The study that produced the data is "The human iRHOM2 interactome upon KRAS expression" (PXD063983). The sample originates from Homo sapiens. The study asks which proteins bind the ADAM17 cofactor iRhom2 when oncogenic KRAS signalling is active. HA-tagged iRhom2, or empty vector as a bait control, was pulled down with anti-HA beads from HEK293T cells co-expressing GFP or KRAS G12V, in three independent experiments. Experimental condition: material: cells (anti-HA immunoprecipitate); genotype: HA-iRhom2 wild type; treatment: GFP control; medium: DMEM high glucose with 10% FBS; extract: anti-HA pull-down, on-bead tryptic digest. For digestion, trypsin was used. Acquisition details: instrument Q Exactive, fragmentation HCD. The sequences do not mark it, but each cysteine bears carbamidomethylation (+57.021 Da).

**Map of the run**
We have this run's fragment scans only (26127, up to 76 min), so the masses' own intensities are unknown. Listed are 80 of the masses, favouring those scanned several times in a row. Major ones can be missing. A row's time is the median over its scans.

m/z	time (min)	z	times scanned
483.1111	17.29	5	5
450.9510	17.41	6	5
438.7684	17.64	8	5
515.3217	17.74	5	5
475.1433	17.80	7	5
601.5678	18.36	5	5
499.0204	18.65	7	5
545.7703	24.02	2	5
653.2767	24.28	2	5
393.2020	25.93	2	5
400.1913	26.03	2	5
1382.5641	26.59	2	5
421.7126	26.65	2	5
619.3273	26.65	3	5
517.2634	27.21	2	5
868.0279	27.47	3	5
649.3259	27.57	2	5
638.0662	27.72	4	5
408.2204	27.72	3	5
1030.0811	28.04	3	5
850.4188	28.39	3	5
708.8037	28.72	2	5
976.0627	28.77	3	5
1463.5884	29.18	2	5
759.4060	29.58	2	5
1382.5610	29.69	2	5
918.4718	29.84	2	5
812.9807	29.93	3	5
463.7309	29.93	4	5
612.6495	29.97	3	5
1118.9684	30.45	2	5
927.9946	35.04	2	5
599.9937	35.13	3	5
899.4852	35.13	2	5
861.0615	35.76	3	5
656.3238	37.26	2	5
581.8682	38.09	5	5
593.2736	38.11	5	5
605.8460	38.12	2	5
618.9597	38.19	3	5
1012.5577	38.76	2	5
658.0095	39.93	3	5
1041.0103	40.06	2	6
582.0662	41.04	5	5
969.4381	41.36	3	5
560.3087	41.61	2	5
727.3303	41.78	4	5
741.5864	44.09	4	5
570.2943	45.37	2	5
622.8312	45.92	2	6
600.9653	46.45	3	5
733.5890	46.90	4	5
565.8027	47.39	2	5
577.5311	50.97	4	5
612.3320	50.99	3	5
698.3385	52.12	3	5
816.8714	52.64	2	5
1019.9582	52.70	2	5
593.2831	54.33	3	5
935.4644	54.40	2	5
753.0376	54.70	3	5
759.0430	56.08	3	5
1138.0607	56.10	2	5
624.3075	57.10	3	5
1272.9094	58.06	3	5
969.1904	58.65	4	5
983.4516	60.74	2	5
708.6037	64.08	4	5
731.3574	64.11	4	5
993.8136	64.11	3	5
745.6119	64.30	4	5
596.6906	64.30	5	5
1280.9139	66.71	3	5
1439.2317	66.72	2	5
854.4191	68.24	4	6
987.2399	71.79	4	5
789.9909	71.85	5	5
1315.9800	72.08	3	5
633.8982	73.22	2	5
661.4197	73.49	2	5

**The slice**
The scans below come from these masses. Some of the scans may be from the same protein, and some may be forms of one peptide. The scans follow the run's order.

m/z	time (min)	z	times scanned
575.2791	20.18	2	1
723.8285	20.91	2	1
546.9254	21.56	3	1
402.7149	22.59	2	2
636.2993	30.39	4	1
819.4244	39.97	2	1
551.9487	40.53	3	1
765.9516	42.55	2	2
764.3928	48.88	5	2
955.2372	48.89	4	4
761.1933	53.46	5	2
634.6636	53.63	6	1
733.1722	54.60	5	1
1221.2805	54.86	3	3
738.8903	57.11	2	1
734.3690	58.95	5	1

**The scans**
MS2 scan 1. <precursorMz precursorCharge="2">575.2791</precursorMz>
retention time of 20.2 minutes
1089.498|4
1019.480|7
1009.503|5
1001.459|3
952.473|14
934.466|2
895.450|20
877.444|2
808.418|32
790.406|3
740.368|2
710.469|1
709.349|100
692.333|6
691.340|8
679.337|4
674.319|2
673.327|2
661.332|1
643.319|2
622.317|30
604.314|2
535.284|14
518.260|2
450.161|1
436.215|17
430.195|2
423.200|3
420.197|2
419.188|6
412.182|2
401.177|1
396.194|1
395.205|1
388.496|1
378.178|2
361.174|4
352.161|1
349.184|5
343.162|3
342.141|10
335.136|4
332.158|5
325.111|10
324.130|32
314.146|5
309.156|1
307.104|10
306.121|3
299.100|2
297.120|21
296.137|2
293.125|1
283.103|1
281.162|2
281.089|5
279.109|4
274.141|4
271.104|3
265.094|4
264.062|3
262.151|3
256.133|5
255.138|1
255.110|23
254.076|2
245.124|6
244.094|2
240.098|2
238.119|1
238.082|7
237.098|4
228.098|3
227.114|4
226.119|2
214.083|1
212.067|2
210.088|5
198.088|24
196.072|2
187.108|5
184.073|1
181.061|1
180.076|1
Fragment annotation: 262.151 y2+; 349.184 y3+; 436.215 y4+; 535.284 y5+; 622.317 y6+; 709.349 y7+; 808.418 y8+; 895.450 y9+; 952.473 y10+; 198.088 b2+; 255.110 b3+; 342.141 b4+; 245.124 y2-NH3+; 332.158 y3-NH3+; 419.188 y4-NH3+; 518.260 y5-NH3+; 691.340 y7-H2O+; 790.406 y8-H2O+; 877.444 y9-H2O+; 934.466 y10-H2O+; 180.076 b2-H2O+; 181.061 b2-NH3+; 237.098 b3-H2O+; 238.082 b3-NH3+; 324.130 b4-H2O+; 325.111 b4-NH3+; 423.200 b5-H2O+; 227.114 a3+; 314.146 a4+; 187.108 int(SV); 274.141 int(SVS); 361.174 int(SVSS)
Match: [Delta:H(2)C(2)]-NGGSVSSVSSSR (prob. 90%)

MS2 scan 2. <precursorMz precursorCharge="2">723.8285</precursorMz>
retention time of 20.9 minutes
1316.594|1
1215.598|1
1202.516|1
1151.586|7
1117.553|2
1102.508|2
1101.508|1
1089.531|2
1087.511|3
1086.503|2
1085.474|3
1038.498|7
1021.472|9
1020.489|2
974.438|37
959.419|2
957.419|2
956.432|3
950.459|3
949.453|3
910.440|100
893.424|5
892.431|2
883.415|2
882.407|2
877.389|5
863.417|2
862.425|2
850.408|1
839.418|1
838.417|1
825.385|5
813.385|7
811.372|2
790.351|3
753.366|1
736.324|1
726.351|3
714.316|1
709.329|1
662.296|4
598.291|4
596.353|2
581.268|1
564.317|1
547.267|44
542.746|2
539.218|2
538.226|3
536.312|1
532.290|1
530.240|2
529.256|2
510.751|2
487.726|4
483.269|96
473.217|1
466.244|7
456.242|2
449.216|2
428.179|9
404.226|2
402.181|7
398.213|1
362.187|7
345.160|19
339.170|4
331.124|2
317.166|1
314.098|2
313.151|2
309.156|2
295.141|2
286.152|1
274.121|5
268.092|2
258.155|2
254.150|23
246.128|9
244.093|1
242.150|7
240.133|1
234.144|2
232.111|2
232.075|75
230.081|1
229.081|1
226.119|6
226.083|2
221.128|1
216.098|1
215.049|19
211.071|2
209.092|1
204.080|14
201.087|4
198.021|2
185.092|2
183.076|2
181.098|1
Fragment annotation: 547.267 y4+; 662.296 y5+; 790.351 y6+; 877.389 y7+; 974.438 y8+; 487.726 y8++; 1102.508 y9+; 1215.598 y10+; 232.075 b2+; 345.160 b3+; 473.217 b4+; 258.155 y2-CH4SO+; 483.269 y4-CH4SO+; 529.256 y4-H2O+; 530.240 y4-NH3+; 726.351 y6-CH4SO+; 813.385 y7-CH4SO+; 910.440 y8-CH4SO+; 956.432 y8-H2O+; 957.419 y8-NH3+; 1038.498 y9-CH4SO+; 1085.474 y9-NH3+; 542.746 y9-H2O++; 1151.586 y10-CH4SO+; 204.080 a2+; 317.166 a3+; 295.141 int(QPS-H2O); 313.151 int(QPS); 331.124 int(SQD); 402.181 int(CLQ); 428.179 int(PSQD)
Match: ACLQPSQDPQM[Oxidation]R (prob. 99%)

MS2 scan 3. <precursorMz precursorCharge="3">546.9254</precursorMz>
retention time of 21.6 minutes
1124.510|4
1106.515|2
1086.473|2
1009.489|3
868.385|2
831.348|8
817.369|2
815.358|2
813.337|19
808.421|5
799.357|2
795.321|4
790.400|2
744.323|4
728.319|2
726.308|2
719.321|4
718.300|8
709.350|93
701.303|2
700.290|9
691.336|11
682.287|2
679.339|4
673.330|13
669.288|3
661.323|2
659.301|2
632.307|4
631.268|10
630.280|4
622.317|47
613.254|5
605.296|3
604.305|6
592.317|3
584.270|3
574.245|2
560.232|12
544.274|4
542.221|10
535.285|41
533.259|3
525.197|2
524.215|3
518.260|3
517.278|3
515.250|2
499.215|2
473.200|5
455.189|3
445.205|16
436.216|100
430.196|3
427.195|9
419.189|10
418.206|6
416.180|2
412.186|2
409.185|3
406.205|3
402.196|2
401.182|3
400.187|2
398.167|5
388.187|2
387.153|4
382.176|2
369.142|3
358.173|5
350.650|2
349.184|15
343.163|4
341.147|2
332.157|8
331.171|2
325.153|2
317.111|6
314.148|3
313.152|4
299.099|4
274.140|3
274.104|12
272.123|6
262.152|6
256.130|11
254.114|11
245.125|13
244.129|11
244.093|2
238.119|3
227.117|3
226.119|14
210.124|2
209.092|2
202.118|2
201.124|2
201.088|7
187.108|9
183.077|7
Fragment annotation: 262.152 y2+; 349.184 y3+; 436.216 y4+; 535.285 y5+; 622.317 y6+; 709.350 y7+; 808.421 y8+; 1009.489 y11+; 630.280 b6+; 744.323 b8+; 831.348 b9+; 416.180 b9++; 245.125 y2-NH3+; 331.171 y3-H2O+; 332.157 y3-NH3+; 418.206 y4-H2O+; 419.189 y4-NH3+; 517.278 y5-H2O+; 518.260 y5-NH3+; 604.305 y6-H2O+; 605.296 y6-NH3+; 691.336 y7-H2O+; 790.400 y8-H2O+; 1106.515 y12-NH3+; 499.215 b5-NH3+; 613.254 b6-NH3+; 669.288 b7-H2O+; 726.308 b8-H2O+; 813.337 b9-H2O+; 1086.473 b12-H2O+; 202.118 a3+; 187.108 int(SV); 226.119 int(GSV-H2O); 244.129 int(GSV); 256.130 int(SVS-H2O); 274.104 int(SAD); 274.140 int(SVS); 358.173 int(ADK[Carbamyl]); 401.182 int(DK[Carbamyl]N); 445.205 int(SADK[Carbamyl])
Match: ASADK[Carbamyl]NGGSVSSVSSSR (prob. 45%) or [Carbamyl]-ASADKNGGSVSSVSSSR (prob. 40%)
Positional isomers that this scan does not fully resolve.

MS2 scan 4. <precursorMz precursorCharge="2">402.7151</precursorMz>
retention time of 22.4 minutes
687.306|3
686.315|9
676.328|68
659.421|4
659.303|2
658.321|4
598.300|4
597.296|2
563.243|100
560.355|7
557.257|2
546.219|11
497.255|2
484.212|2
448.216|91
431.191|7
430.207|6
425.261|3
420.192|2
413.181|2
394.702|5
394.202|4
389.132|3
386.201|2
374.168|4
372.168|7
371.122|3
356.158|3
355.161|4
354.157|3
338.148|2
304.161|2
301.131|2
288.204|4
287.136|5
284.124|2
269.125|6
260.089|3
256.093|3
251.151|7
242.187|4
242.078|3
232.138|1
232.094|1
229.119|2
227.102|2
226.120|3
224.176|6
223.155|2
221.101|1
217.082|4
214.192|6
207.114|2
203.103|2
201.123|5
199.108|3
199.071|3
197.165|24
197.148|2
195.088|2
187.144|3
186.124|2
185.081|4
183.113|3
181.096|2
Fragment annotation: no assignments
Match: none found

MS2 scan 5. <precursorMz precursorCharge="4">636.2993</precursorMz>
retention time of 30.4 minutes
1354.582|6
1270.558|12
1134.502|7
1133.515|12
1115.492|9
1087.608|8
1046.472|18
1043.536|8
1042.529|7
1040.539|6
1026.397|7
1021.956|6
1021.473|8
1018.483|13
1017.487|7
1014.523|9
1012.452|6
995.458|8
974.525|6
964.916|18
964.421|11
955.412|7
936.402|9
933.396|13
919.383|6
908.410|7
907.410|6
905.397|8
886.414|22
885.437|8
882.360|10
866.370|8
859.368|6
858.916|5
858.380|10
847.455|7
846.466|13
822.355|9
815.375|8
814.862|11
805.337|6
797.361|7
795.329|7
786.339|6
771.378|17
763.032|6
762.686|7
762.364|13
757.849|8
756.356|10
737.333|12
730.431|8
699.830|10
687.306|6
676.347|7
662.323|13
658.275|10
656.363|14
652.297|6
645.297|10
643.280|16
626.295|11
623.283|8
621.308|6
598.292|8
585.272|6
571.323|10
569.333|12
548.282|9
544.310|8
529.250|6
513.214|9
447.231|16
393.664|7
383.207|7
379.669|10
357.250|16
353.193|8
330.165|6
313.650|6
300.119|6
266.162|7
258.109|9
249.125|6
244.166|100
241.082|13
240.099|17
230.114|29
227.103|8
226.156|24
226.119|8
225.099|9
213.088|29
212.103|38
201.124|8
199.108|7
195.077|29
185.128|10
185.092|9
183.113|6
Fragment annotation: no assignments
Match: unidentified

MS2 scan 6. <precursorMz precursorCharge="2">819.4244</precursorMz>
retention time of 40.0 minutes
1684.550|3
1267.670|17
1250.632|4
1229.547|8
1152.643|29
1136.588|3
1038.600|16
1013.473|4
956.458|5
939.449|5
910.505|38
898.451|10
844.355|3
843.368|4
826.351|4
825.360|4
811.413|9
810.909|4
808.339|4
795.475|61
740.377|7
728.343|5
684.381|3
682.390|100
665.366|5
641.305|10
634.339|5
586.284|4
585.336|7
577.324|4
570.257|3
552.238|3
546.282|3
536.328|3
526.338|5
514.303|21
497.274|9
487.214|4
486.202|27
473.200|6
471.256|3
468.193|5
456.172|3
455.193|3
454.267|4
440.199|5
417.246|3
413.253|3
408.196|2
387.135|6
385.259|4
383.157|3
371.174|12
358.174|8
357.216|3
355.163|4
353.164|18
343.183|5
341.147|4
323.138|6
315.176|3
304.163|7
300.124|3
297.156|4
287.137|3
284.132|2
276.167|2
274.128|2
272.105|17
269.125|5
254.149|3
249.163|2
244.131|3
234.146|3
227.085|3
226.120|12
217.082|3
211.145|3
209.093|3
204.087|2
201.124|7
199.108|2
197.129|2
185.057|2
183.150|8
Fragment annotation: 682.390 y5+; 795.475 y6+; 910.505 y7+; 641.305 b5+; 728.343 b6+; 843.368 b7+; 956.458 b8+; 665.366 y5-NH3+; 825.360 b7-H2O+; 826.351 b7-NH3+; 810.909 precursor-NH3++
Match: SFRYSSDLIRHEK (prob. 85%)

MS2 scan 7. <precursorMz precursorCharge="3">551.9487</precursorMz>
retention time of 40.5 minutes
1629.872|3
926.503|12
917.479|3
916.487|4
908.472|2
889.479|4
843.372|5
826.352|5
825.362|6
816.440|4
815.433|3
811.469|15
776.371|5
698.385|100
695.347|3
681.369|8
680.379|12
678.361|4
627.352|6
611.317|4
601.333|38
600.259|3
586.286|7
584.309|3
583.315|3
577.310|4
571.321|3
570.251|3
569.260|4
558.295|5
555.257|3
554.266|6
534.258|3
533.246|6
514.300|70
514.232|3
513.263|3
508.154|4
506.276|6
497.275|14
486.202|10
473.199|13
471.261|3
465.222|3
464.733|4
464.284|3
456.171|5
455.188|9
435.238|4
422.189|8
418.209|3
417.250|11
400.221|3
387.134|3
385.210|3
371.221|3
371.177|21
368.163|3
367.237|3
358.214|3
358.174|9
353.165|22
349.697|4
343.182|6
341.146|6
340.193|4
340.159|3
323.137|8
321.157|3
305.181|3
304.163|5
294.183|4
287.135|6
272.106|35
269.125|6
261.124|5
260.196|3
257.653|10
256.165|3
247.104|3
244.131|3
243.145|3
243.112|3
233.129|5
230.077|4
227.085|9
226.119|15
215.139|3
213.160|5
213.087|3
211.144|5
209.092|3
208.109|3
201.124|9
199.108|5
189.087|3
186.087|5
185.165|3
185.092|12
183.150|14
Fragment annotation: no assignments
Match: not identified

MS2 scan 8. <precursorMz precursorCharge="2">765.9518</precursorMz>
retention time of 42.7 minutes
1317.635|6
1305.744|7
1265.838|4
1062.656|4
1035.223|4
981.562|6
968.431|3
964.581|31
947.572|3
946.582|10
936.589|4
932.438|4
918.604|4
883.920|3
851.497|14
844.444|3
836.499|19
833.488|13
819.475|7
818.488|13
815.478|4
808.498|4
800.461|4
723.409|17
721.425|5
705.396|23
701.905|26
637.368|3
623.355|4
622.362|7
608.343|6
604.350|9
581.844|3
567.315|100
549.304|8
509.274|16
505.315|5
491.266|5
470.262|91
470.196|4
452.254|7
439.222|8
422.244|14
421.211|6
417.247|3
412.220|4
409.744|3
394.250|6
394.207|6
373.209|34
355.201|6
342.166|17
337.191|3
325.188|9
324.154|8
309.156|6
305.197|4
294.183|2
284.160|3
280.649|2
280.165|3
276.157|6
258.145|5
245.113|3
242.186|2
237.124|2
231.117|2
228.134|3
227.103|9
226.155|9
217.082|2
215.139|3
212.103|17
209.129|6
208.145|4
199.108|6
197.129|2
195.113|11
Fragment annotation: 276.157 y2+; 373.209 y3+; 470.262 y4+; 567.315 y5+; 981.562 y9+; 1305.744 y12+; 701.905 y13++; 226.155 b2+; 637.368 b6+; 851.497 b8+; 964.581 b9+; 258.145 y2-H2O+; 355.201 y3-H2O+; 452.254 y4-H2O+; 549.304 y5-H2O+; 208.145 b2-H2O+; 209.129 b2-NH3+; 305.197 b3-H2O+; 833.488 b8-H2O+; 417.247 b8-H2O++; 946.582 b9-H2O+; 936.589 a9+; 195.113 int(PP); 197.129 int(IT-H2O); 199.108 int(PE-CO); 212.103 int(PN); 215.139 int(IT); 227.103 int(PE); 228.134 int(NL); 309.156 int(PPN); 324.154 int(PPE); 325.188 int(PNL); 412.220 int(PNLS); 421.211 int(PPPE); 509.274 int(PPNLS); 622.362 int(PPNLSI)
Match: KPPNLSITIPPPEK (prob. 99%)

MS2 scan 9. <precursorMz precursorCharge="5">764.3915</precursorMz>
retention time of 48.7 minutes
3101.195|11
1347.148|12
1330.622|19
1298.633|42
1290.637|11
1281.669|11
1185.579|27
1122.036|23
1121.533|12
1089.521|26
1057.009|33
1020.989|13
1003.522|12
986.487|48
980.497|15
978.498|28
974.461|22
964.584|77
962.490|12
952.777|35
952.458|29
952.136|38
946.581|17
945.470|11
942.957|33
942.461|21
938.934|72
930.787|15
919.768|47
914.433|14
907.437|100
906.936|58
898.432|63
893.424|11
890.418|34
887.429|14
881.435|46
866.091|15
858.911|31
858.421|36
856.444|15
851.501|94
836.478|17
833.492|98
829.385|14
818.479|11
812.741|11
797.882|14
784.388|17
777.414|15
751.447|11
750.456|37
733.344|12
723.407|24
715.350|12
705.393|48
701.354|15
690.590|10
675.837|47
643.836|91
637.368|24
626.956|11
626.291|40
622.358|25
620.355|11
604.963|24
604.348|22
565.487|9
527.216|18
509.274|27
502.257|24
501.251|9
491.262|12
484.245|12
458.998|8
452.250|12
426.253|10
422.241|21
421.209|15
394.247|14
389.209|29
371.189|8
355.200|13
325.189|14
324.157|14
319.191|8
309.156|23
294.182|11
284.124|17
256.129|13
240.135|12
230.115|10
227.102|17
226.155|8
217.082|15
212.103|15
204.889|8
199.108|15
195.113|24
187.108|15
Against scan 8, the neutral mass is about 2287.03 Da heavier. Recurring here: scan 8's b2+, b6+, b8+ and b9+.
Fragment annotation: 777.414 y6+; 389.209 y6++; 1003.522 y8+; 502.257 y8++; 675.837 y11++; 733.344 y12++; 890.418 y15++; 938.934 y16++; 626.291 y16+++; 974.461 y17++; 1330.622 y23++; 887.429 y23+++; 919.768 y24+++; 952.136 y25+++; 226.155 b2+; 637.368 b6+; 319.191 b6++; 750.456 b7+; 851.501 b8+; 426.253 b8++; 964.584 b9+; 986.487 y8-NH3+; 643.836 y11-CH4SO++; 906.936 y16-CH4SO++; 942.461 y17-CH4SO++; 1298.633 y23-CH4SO++; 833.492 b8-H2O+; 946.581 b9-H2O+; 284.124 int(PGE); 309.156 int(PPN); 324.157 int(PPE); 325.189 int(PNL); 355.200 int(PEK); 421.209 int(PPPE); 422.241 int(PPNL); 452.250 int(PPEK); 509.274 int(PPNLS); 622.358 int(PPNLSI); 907.437 y16-CH4SO++ 13C; 942.957 y17-CH4SO++ 13C
Match: KPPNLSITIPPPEKETQAPGEQDSM[Oxidation]LPEGFQNRR (prob. 90%)

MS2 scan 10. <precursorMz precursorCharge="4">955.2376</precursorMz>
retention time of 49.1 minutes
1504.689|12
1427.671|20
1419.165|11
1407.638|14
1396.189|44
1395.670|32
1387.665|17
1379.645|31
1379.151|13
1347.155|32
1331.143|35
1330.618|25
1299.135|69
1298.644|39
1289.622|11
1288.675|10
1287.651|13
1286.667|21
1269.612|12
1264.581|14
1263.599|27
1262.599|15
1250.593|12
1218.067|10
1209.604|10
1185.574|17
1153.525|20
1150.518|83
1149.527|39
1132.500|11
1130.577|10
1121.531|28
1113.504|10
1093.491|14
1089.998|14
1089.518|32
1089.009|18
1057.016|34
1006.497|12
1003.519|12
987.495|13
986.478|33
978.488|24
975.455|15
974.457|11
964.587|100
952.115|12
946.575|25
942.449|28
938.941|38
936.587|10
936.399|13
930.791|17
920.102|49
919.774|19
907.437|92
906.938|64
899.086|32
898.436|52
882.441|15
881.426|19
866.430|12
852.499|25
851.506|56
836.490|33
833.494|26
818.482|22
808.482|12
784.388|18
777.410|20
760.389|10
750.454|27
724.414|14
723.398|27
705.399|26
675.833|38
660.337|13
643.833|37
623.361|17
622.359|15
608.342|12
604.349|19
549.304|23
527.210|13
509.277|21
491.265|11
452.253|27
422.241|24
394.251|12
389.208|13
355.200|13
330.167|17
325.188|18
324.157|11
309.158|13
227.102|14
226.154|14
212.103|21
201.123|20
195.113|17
The same neutral mass as scan 9, in a different charge state and at about the same time. Shared peaks include scan 9's y6++, y8+, y11++, y16++, y17++, y23++, y24+++ and y25+++.
Fragment annotation: 777.410 y6+; 389.208 y6++; 1003.519 y8+; 675.833 y11++; 938.941 y16++; 974.457 y17++; 1089.009 y19++; 1153.525 y20++; 1330.618 y23++; 1379.151 y24++; 919.774 y24+++; 1427.671 y25++; 952.115 y25+++; 226.154 b2+; 750.454 b7+; 851.506 b8+; 964.587 b9+; 760.389 y6-NH3+; 986.478 y8-NH3+; 1286.667 y11-CH4SO+; 643.833 y11-CH4SO++; 906.938 y16-CH4SO++; 942.449 y17-CH4SO++; 1121.531 y20-CH4SO++; 1347.155 y24-CH4SO++; 1395.670 y25-CH4SO++; 1419.165 y25-NH3++; 833.494 b8-H2O+; 946.575 b9-H2O+; 936.587 a9+; 309.158 int(PPN); 324.157 int(PPE); 325.188 int(PNL); 355.200 int(PEK); 422.241 int(PPNL); 452.253 int(PPEK); 527.210 int(PGEQD); 549.304 int(PPPEK); 622.359 int(PPNLSI); 907.437 y16-CH4SO++ 13C; 920.102 y24+++ 13C; 1089.518 y19++ 13C; 1379.645 y24++ 13C
Match: KPPNLSITIPPPEKETQAPGEQDSM[Oxidation]LPEGFQNRR (prob. 90%)

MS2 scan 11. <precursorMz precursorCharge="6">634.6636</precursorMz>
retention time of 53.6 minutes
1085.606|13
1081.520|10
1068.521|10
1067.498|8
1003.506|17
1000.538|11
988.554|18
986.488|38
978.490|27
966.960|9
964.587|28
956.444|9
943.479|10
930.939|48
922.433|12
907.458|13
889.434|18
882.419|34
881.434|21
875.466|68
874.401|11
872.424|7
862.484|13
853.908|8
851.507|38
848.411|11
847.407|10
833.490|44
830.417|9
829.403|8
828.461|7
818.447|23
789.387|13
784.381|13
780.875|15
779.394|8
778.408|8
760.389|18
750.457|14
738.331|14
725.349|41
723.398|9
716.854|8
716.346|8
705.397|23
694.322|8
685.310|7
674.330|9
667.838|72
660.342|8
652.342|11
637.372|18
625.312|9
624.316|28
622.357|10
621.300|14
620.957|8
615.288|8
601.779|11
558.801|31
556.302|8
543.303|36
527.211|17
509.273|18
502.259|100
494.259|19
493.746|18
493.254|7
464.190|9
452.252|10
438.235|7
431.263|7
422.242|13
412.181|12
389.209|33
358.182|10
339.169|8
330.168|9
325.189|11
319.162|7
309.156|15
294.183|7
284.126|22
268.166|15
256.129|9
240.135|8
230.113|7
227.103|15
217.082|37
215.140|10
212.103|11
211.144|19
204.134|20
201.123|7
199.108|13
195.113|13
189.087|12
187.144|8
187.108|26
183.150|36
Fragment annotation: 389.209 y6++; 1003.506 y8+; 502.259 y8++; 558.801 y9++; 624.316 y10++; 667.838 y11++; 725.349 y12++; 789.387 y13++; 853.908 y14++; 882.419 y15++; 930.939 y16++; 620.957 y16+++; 637.372 b6+; 750.457 b7+; 851.507 b8+; 964.587 b9+; 556.302 y4-NH3+; 760.389 y6-NH3+; 889.434 y7-NH3+; 986.488 y8-NH3+; 493.254 y8-H2O++; 493.746 y8-NH3++; 716.346 y12-H2O++; 780.875 y13-NH3++; 922.433 y16-NH3++; 833.490 b8-H2O+; 183.150 int(IP-CO); 187.144 int(IT-CO); 195.113 int(PP); 199.108 int(PE-CO); 201.123 int(LS); 211.144 int(IP); 212.103 int(PN); 215.140 int(IT); 227.103 int(PE); 230.113 int(TQ); 284.126 int(PGE); 309.156 int(PPN); 325.189 int(PNL); 412.181 int(PGEQ); 422.242 int(PPNL); 452.252 int(PPEK); 509.273 int(PPNLS); 527.211 int(PGEQD); 622.357 int(PPNLSI); 716.854 y12-H2O++ 13C
Match: KPPNLSITIPPPEKETQAPGEQDSMLPEGFQNRR as its M+1 isotope (prob. 85%)

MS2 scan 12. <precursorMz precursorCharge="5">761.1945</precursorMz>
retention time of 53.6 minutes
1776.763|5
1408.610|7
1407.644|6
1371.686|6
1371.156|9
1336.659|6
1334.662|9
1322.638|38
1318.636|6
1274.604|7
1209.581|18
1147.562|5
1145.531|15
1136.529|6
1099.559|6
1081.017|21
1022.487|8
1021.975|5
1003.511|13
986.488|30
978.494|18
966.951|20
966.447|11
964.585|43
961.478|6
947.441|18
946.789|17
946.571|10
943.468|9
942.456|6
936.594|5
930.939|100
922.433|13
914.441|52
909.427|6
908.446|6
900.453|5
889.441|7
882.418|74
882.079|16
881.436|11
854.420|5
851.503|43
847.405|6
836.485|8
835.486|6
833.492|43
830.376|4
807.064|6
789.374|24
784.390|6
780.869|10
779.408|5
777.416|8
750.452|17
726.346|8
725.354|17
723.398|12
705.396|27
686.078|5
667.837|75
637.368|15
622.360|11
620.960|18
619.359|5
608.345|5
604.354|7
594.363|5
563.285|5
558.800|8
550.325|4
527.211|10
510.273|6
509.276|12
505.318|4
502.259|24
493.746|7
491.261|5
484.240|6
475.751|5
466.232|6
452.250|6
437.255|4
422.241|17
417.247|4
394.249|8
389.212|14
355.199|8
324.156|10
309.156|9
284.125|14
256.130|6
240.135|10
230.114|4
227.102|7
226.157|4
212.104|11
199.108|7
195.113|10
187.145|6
Relative to scan 9, this peptide measures about 15.98 Da lighter. Shared peaks include scan 9's b6+, b7+, b8+, b9+, y6+, y6++, y8+ and y8++. Shifted by that mass, divided by the ion's charge: scan 9's y11++ to 667.837, y12++ to 725.354, y15++ to 882.418, y16++ to 930.939, y16+++ to 620.960.
Fragment annotation: 777.416 y6+; 389.212 y6++; 1003.511 y8+; 502.259 y8++; 558.800 y9++; 1334.662 y11+; 667.837 y11++; 725.354 y12++; 789.374 y13++; 882.418 y15++; 930.939 y16++; 620.960 y16+++; 966.447 y17++; 1081.017 y19++; 1145.531 y20++; 1209.581 y21++; 1322.638 y23++; 882.079 y23+++; 1371.156 y24++; 914.441 y24+++; 946.789 y25+++; 226.157 b2+; 437.255 b4+; 637.368 b6+; 750.452 b7+; 851.503 b8+; 964.585 b9+; 889.441 y7-NH3+; 986.488 y8-NH3+; 493.746 y8-NH3++; 1099.559 y9-NH3+; 780.869 y13-NH3++; 922.433 y16-NH3++; 1021.975 y18-NH3++; 1136.529 y20-H2O++; 619.359 b6-H2O+; 833.492 b8-H2O+; 417.247 b8-H2O++; 946.571 b9-H2O+; 936.594 a9+; 195.113 int(PP); 199.108 int(PE-CO); 212.104 int(PN); 227.102 int(PE); 230.114 int(TQ); 284.125 int(PGE); 309.156 int(PPN); 324.156 int(PPE); 355.199 int(PEK); 422.241 int(PPNL); 452.250 int(PPEK); 484.240 int(PEKE); 509.276 int(PPNLS); 527.211 int(PGEQD); 622.360 int(PPNLSI); 966.951 y17++ 13C
Match: KPPNLSITIPPPEKETQAPGEQDSMLPEGFQNRR (prob. 99%)

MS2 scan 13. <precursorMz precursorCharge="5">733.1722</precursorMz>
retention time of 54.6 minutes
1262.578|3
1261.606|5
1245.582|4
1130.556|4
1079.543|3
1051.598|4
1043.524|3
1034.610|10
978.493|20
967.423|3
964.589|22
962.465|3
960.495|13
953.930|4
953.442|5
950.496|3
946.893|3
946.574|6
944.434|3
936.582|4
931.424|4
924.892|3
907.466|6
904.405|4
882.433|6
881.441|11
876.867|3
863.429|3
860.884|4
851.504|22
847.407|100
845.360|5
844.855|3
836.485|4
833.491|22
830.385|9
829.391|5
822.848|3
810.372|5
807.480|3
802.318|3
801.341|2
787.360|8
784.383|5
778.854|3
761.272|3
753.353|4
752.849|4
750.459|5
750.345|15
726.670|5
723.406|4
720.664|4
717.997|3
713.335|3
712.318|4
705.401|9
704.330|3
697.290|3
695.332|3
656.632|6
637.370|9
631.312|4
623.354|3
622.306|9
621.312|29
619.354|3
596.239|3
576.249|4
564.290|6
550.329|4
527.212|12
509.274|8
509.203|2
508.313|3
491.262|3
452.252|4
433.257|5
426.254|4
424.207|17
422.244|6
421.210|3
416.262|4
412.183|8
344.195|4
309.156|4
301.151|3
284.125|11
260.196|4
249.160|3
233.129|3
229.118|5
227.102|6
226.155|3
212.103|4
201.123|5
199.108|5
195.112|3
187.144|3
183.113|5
Against scan 9, this peptide measures about 156.10 Da lighter. Shared peaks include that scan's b2+, b6+, b7+, b8+, b8++ and b9+. Shifted by that mass, divided by the ion's charge: scan 9's y6+ to 621.312 (y5+ here), y8+ to 847.407 (y7+ here), y8++ to 424.207 (y7++ here), y16++ to 860.884 (y15++ here).
Fragment annotation: 564.290 y4+; 621.312 y5+; 750.345 y6+; 847.407 y7+; 424.207 y7++; 960.495 y8+; 860.884 y15++; 226.155 b2+; 550.329 b5+; 637.370 b6+; 750.459 b7+; 851.504 b8+; 426.254 b8++; 964.589 b9+; 829.391 y7-H2O+; 830.385 y7-NH3+; 1043.524 y9-CH4SO+; 1130.556 y10-CH4SO+; 1245.582 y11-CH4SO+; 619.354 b6-H2O+; 833.491 b8-H2O+; 946.574 b9-H2O+; 183.113 int(LS-H2O); 195.112 int(PP); 199.108 int(PE-CO); 201.123 int(LS); 212.103 int(PN); 227.102 int(PE); 284.125 int(PGE); 301.151 int(TQA); 309.156 int(PPN); 412.183 int(PGEQ); 421.210 int(PPPE); 422.244 int(PPNL); 452.252 int(PPEK); 509.274 int(PPNLS); 527.212 int(PGEQD)
Match: KPPNLSITIPPPEKETQAPGEQDSM[Oxidation]LPEGFQNR (prob. 90%)

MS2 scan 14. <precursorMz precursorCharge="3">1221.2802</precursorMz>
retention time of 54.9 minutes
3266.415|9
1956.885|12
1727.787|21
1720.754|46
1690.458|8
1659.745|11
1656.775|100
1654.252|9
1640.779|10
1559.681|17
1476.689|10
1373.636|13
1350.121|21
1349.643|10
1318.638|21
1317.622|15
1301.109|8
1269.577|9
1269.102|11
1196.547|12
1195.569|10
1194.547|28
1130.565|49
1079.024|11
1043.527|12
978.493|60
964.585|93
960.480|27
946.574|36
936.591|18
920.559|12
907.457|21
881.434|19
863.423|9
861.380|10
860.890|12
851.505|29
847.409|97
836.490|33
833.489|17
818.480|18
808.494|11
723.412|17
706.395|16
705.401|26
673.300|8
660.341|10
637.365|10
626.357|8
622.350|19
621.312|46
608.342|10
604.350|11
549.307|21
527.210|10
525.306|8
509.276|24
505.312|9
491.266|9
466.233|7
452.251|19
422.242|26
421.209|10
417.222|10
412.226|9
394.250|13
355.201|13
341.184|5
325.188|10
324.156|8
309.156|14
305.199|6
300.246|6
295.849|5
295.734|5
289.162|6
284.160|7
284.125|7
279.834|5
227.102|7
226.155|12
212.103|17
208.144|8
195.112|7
The same neutral mass as scan 13, at another charge and at about the same time. Recurring here: scan 13's b2+, b6+, b8+, b9+, y5+, y7+, y8+ and y15++.
Fragment annotation: 289.162 y2+; 417.222 y3+; 621.312 y5+; 847.409 y7+; 960.480 y8+; 1194.547 y10+; 1720.754 y15+; 860.890 y15++; 1301.109 y23++; 1349.643 y24++; 226.155 b2+; 637.365 b6+; 851.505 b8+; 964.585 b9+; 1043.527 y9-CH4SO+; 1130.565 y10-CH4SO+; 1656.775 y15-CH4SO+; 1269.102 y23-CH4SO++; 1317.622 y24-CH4SO++; 208.144 b2-H2O+; 305.199 b3-H2O+; 833.489 b8-H2O+; 946.574 b9-H2O+; 936.591 a9+; 284.125 int(PGE); 309.156 int(PPN); 324.156 int(PPE); 325.188 int(PNL); 355.201 int(PEK); 421.209 int(PPPE); 422.242 int(PPNL); 452.251 int(PPEK); 509.276 int(PPNLS); 525.306 int(PNLSI); 527.210 int(PGEQD); 549.307 int(PPPEK); 626.357 int(PNLSIT); 673.300 int(PEGFQN)
Match: KPPNLSITIPPPEKETQAPGEQDSM[Oxidation]LPEGFQNR (prob. 90%)

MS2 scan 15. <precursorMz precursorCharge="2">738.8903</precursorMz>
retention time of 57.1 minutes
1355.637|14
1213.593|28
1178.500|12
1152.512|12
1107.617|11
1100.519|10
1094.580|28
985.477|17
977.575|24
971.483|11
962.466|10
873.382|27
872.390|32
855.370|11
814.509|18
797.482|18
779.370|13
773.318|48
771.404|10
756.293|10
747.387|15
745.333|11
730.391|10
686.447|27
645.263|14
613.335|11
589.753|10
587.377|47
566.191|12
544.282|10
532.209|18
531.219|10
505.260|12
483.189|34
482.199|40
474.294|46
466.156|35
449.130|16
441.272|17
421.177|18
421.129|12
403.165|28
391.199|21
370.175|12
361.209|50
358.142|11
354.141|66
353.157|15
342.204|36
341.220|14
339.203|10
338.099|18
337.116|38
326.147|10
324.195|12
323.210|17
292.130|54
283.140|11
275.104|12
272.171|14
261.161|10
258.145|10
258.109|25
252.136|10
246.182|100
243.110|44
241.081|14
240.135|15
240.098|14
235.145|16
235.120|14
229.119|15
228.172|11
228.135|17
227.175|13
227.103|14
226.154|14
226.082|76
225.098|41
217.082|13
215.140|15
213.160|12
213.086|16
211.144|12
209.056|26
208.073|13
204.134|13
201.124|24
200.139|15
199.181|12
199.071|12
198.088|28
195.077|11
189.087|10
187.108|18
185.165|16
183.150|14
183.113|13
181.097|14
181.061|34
Fragment annotation: 246.182 y2+; 361.209 y3+; 474.294 y4+; 587.377 y5+; 686.447 y6+; 814.509 y7+; 977.575 y8+; 243.110 b2+; 228.172 y2-H2O+; 797.482 y7-NH3+; 225.098 b2-H2O+; 226.082 b2-NH3+; 353.157 b3-H2O+; 354.141 b3-NH3+; 482.199 b4-H2O+; 483.189 b4-NH3+; 645.263 b5-H2O+; 773.318 b6-H2O+; 872.390 b7-H2O+; 873.382 b7-NH3+; 985.477 b8-H2O+; 1213.593 b10-H2O+; 341.220 int(QVL); 342.204 int(LLD); 391.199 int(YQV); 441.272 int(VLLD)
Match: QNQEYQVLLDVK (prob. 99%)

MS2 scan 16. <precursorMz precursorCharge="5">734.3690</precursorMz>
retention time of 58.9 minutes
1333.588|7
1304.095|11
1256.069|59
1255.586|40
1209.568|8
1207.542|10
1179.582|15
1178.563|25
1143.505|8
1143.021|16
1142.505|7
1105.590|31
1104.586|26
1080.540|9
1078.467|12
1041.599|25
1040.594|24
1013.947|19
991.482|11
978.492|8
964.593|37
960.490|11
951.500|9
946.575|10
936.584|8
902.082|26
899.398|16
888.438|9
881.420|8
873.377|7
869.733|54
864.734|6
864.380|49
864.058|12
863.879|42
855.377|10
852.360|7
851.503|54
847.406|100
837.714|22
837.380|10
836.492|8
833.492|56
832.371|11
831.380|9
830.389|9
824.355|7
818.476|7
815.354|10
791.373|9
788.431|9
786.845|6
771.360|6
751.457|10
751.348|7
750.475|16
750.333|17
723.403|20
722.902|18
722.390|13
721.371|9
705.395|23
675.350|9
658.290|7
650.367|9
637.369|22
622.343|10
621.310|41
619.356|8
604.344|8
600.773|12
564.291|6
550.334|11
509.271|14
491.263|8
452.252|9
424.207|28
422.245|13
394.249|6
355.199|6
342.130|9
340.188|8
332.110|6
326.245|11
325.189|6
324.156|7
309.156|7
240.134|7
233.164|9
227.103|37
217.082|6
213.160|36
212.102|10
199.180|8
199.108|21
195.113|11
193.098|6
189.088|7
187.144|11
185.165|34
Against scan 13, the neutral mass is about 5.98 Da heavier. Recurring here: scan 13's b6+, b8+, b9+, y4+, y5+, y7+, y7++ and y8+. Moved by the same mass, divided by the ion's charge: that scan's y15++ to 863.879.
Fragment annotation: 564.291 y4+; 621.310 y5+; 847.406 y7+; 424.207 y7++; 960.490 y8+; 1178.563 y10+; 658.290 y11++; 786.845 y13++; 815.354 y14++; 863.879 y15++; 899.398 y16++; 1013.947 y18++; 1078.467 y19++; 1142.505 y20++; 837.380 y22+++; 1304.095 y23++; 869.733 y23+++; 902.082 y24+++; 550.334 b5+; 637.369 b6+; 851.503 b8+; 964.593 b9+; 830.389 y7-NH3+; 619.356 b6-H2O+; 833.492 b8-H2O+; 946.575 b9-H2O+; 1104.586 b21-NH3++; 936.584 a9+; 195.113 int(PP); 199.108 int(PE-CO); 212.102 int(PN); 227.103 int(PE); 309.156 int(PPN); 324.156 int(PPE); 325.189 int(PNL); 340.188 int(LPE); 355.199 int(PEK); 452.252 int(PPEK); 509.271 int(PPNLS); 837.714 y22+++ 13C; 864.380 y15++ 13C
Match: KPPNLSITIPPPEKETQAPGEQDSMLPEGFQNR and a sodium ion in place of a proton (+21.982 Da), position not fixed by the fragments (prob. 90%)

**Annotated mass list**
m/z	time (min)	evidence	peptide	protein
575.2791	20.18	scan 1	[Delta:H(2)C(2)]-NGGSVSSVSSSR	RHBDF2
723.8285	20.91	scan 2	ACLQPSQDPQM[Oxidation]R	DNAAF5
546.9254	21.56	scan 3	ASADK[Carbamyl]NGGSVSSVSSSR (site uncertain)	RHBDF2
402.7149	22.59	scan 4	unassigned	-
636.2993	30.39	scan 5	unassigned	-
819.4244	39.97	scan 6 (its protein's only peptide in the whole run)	SFRYSSDLIRHEK	ZNF333 (rests on one peptide)
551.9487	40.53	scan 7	unassigned	-
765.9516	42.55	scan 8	KPPNLSITIPPPEK	RHBDF2
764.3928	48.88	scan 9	KPPNLSITIPPPEKETQAPGEQDSM[Oxidation]LPEGFQNRR	RHBDF2
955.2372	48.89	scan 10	KPPNLSITIPPPEKETQAPGEQDSM[Oxidation]LPEGFQNRR	RHBDF2
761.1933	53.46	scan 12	KPPNLSITIPPPEKETQAPGEQDSMLPEGFQNRR	RHBDF2
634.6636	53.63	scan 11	KPPNLSITIPPPEKETQAPGEQDSMLPEGFQNRR as its M+1 isotope	RHBDF2
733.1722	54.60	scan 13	KPPNLSITIPPPEKETQAPGEQDSM[Oxidation]LPEGFQNR	RHBDF2
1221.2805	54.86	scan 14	KPPNLSITIPPPEKETQAPGEQDSM[Oxidation]LPEGFQNR	RHBDF2
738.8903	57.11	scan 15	QNQEYQVLLDVK	-
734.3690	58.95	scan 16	KPPNLSITIPPPEKETQAPGEQDSMLPEGFQNR plus a sodium ion in place of a proton (+21.982 Da), site not determined	RHBDF2

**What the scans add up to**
- Scans 1, 3, 8, 9, 10, 11, 12, 13, 14 and 16: 5 peptides of Inactive rhomboid protein 2 (RHBDF2, Q6PJF5). These scans cover residues 2-18 and 23-56 of its 856 residues.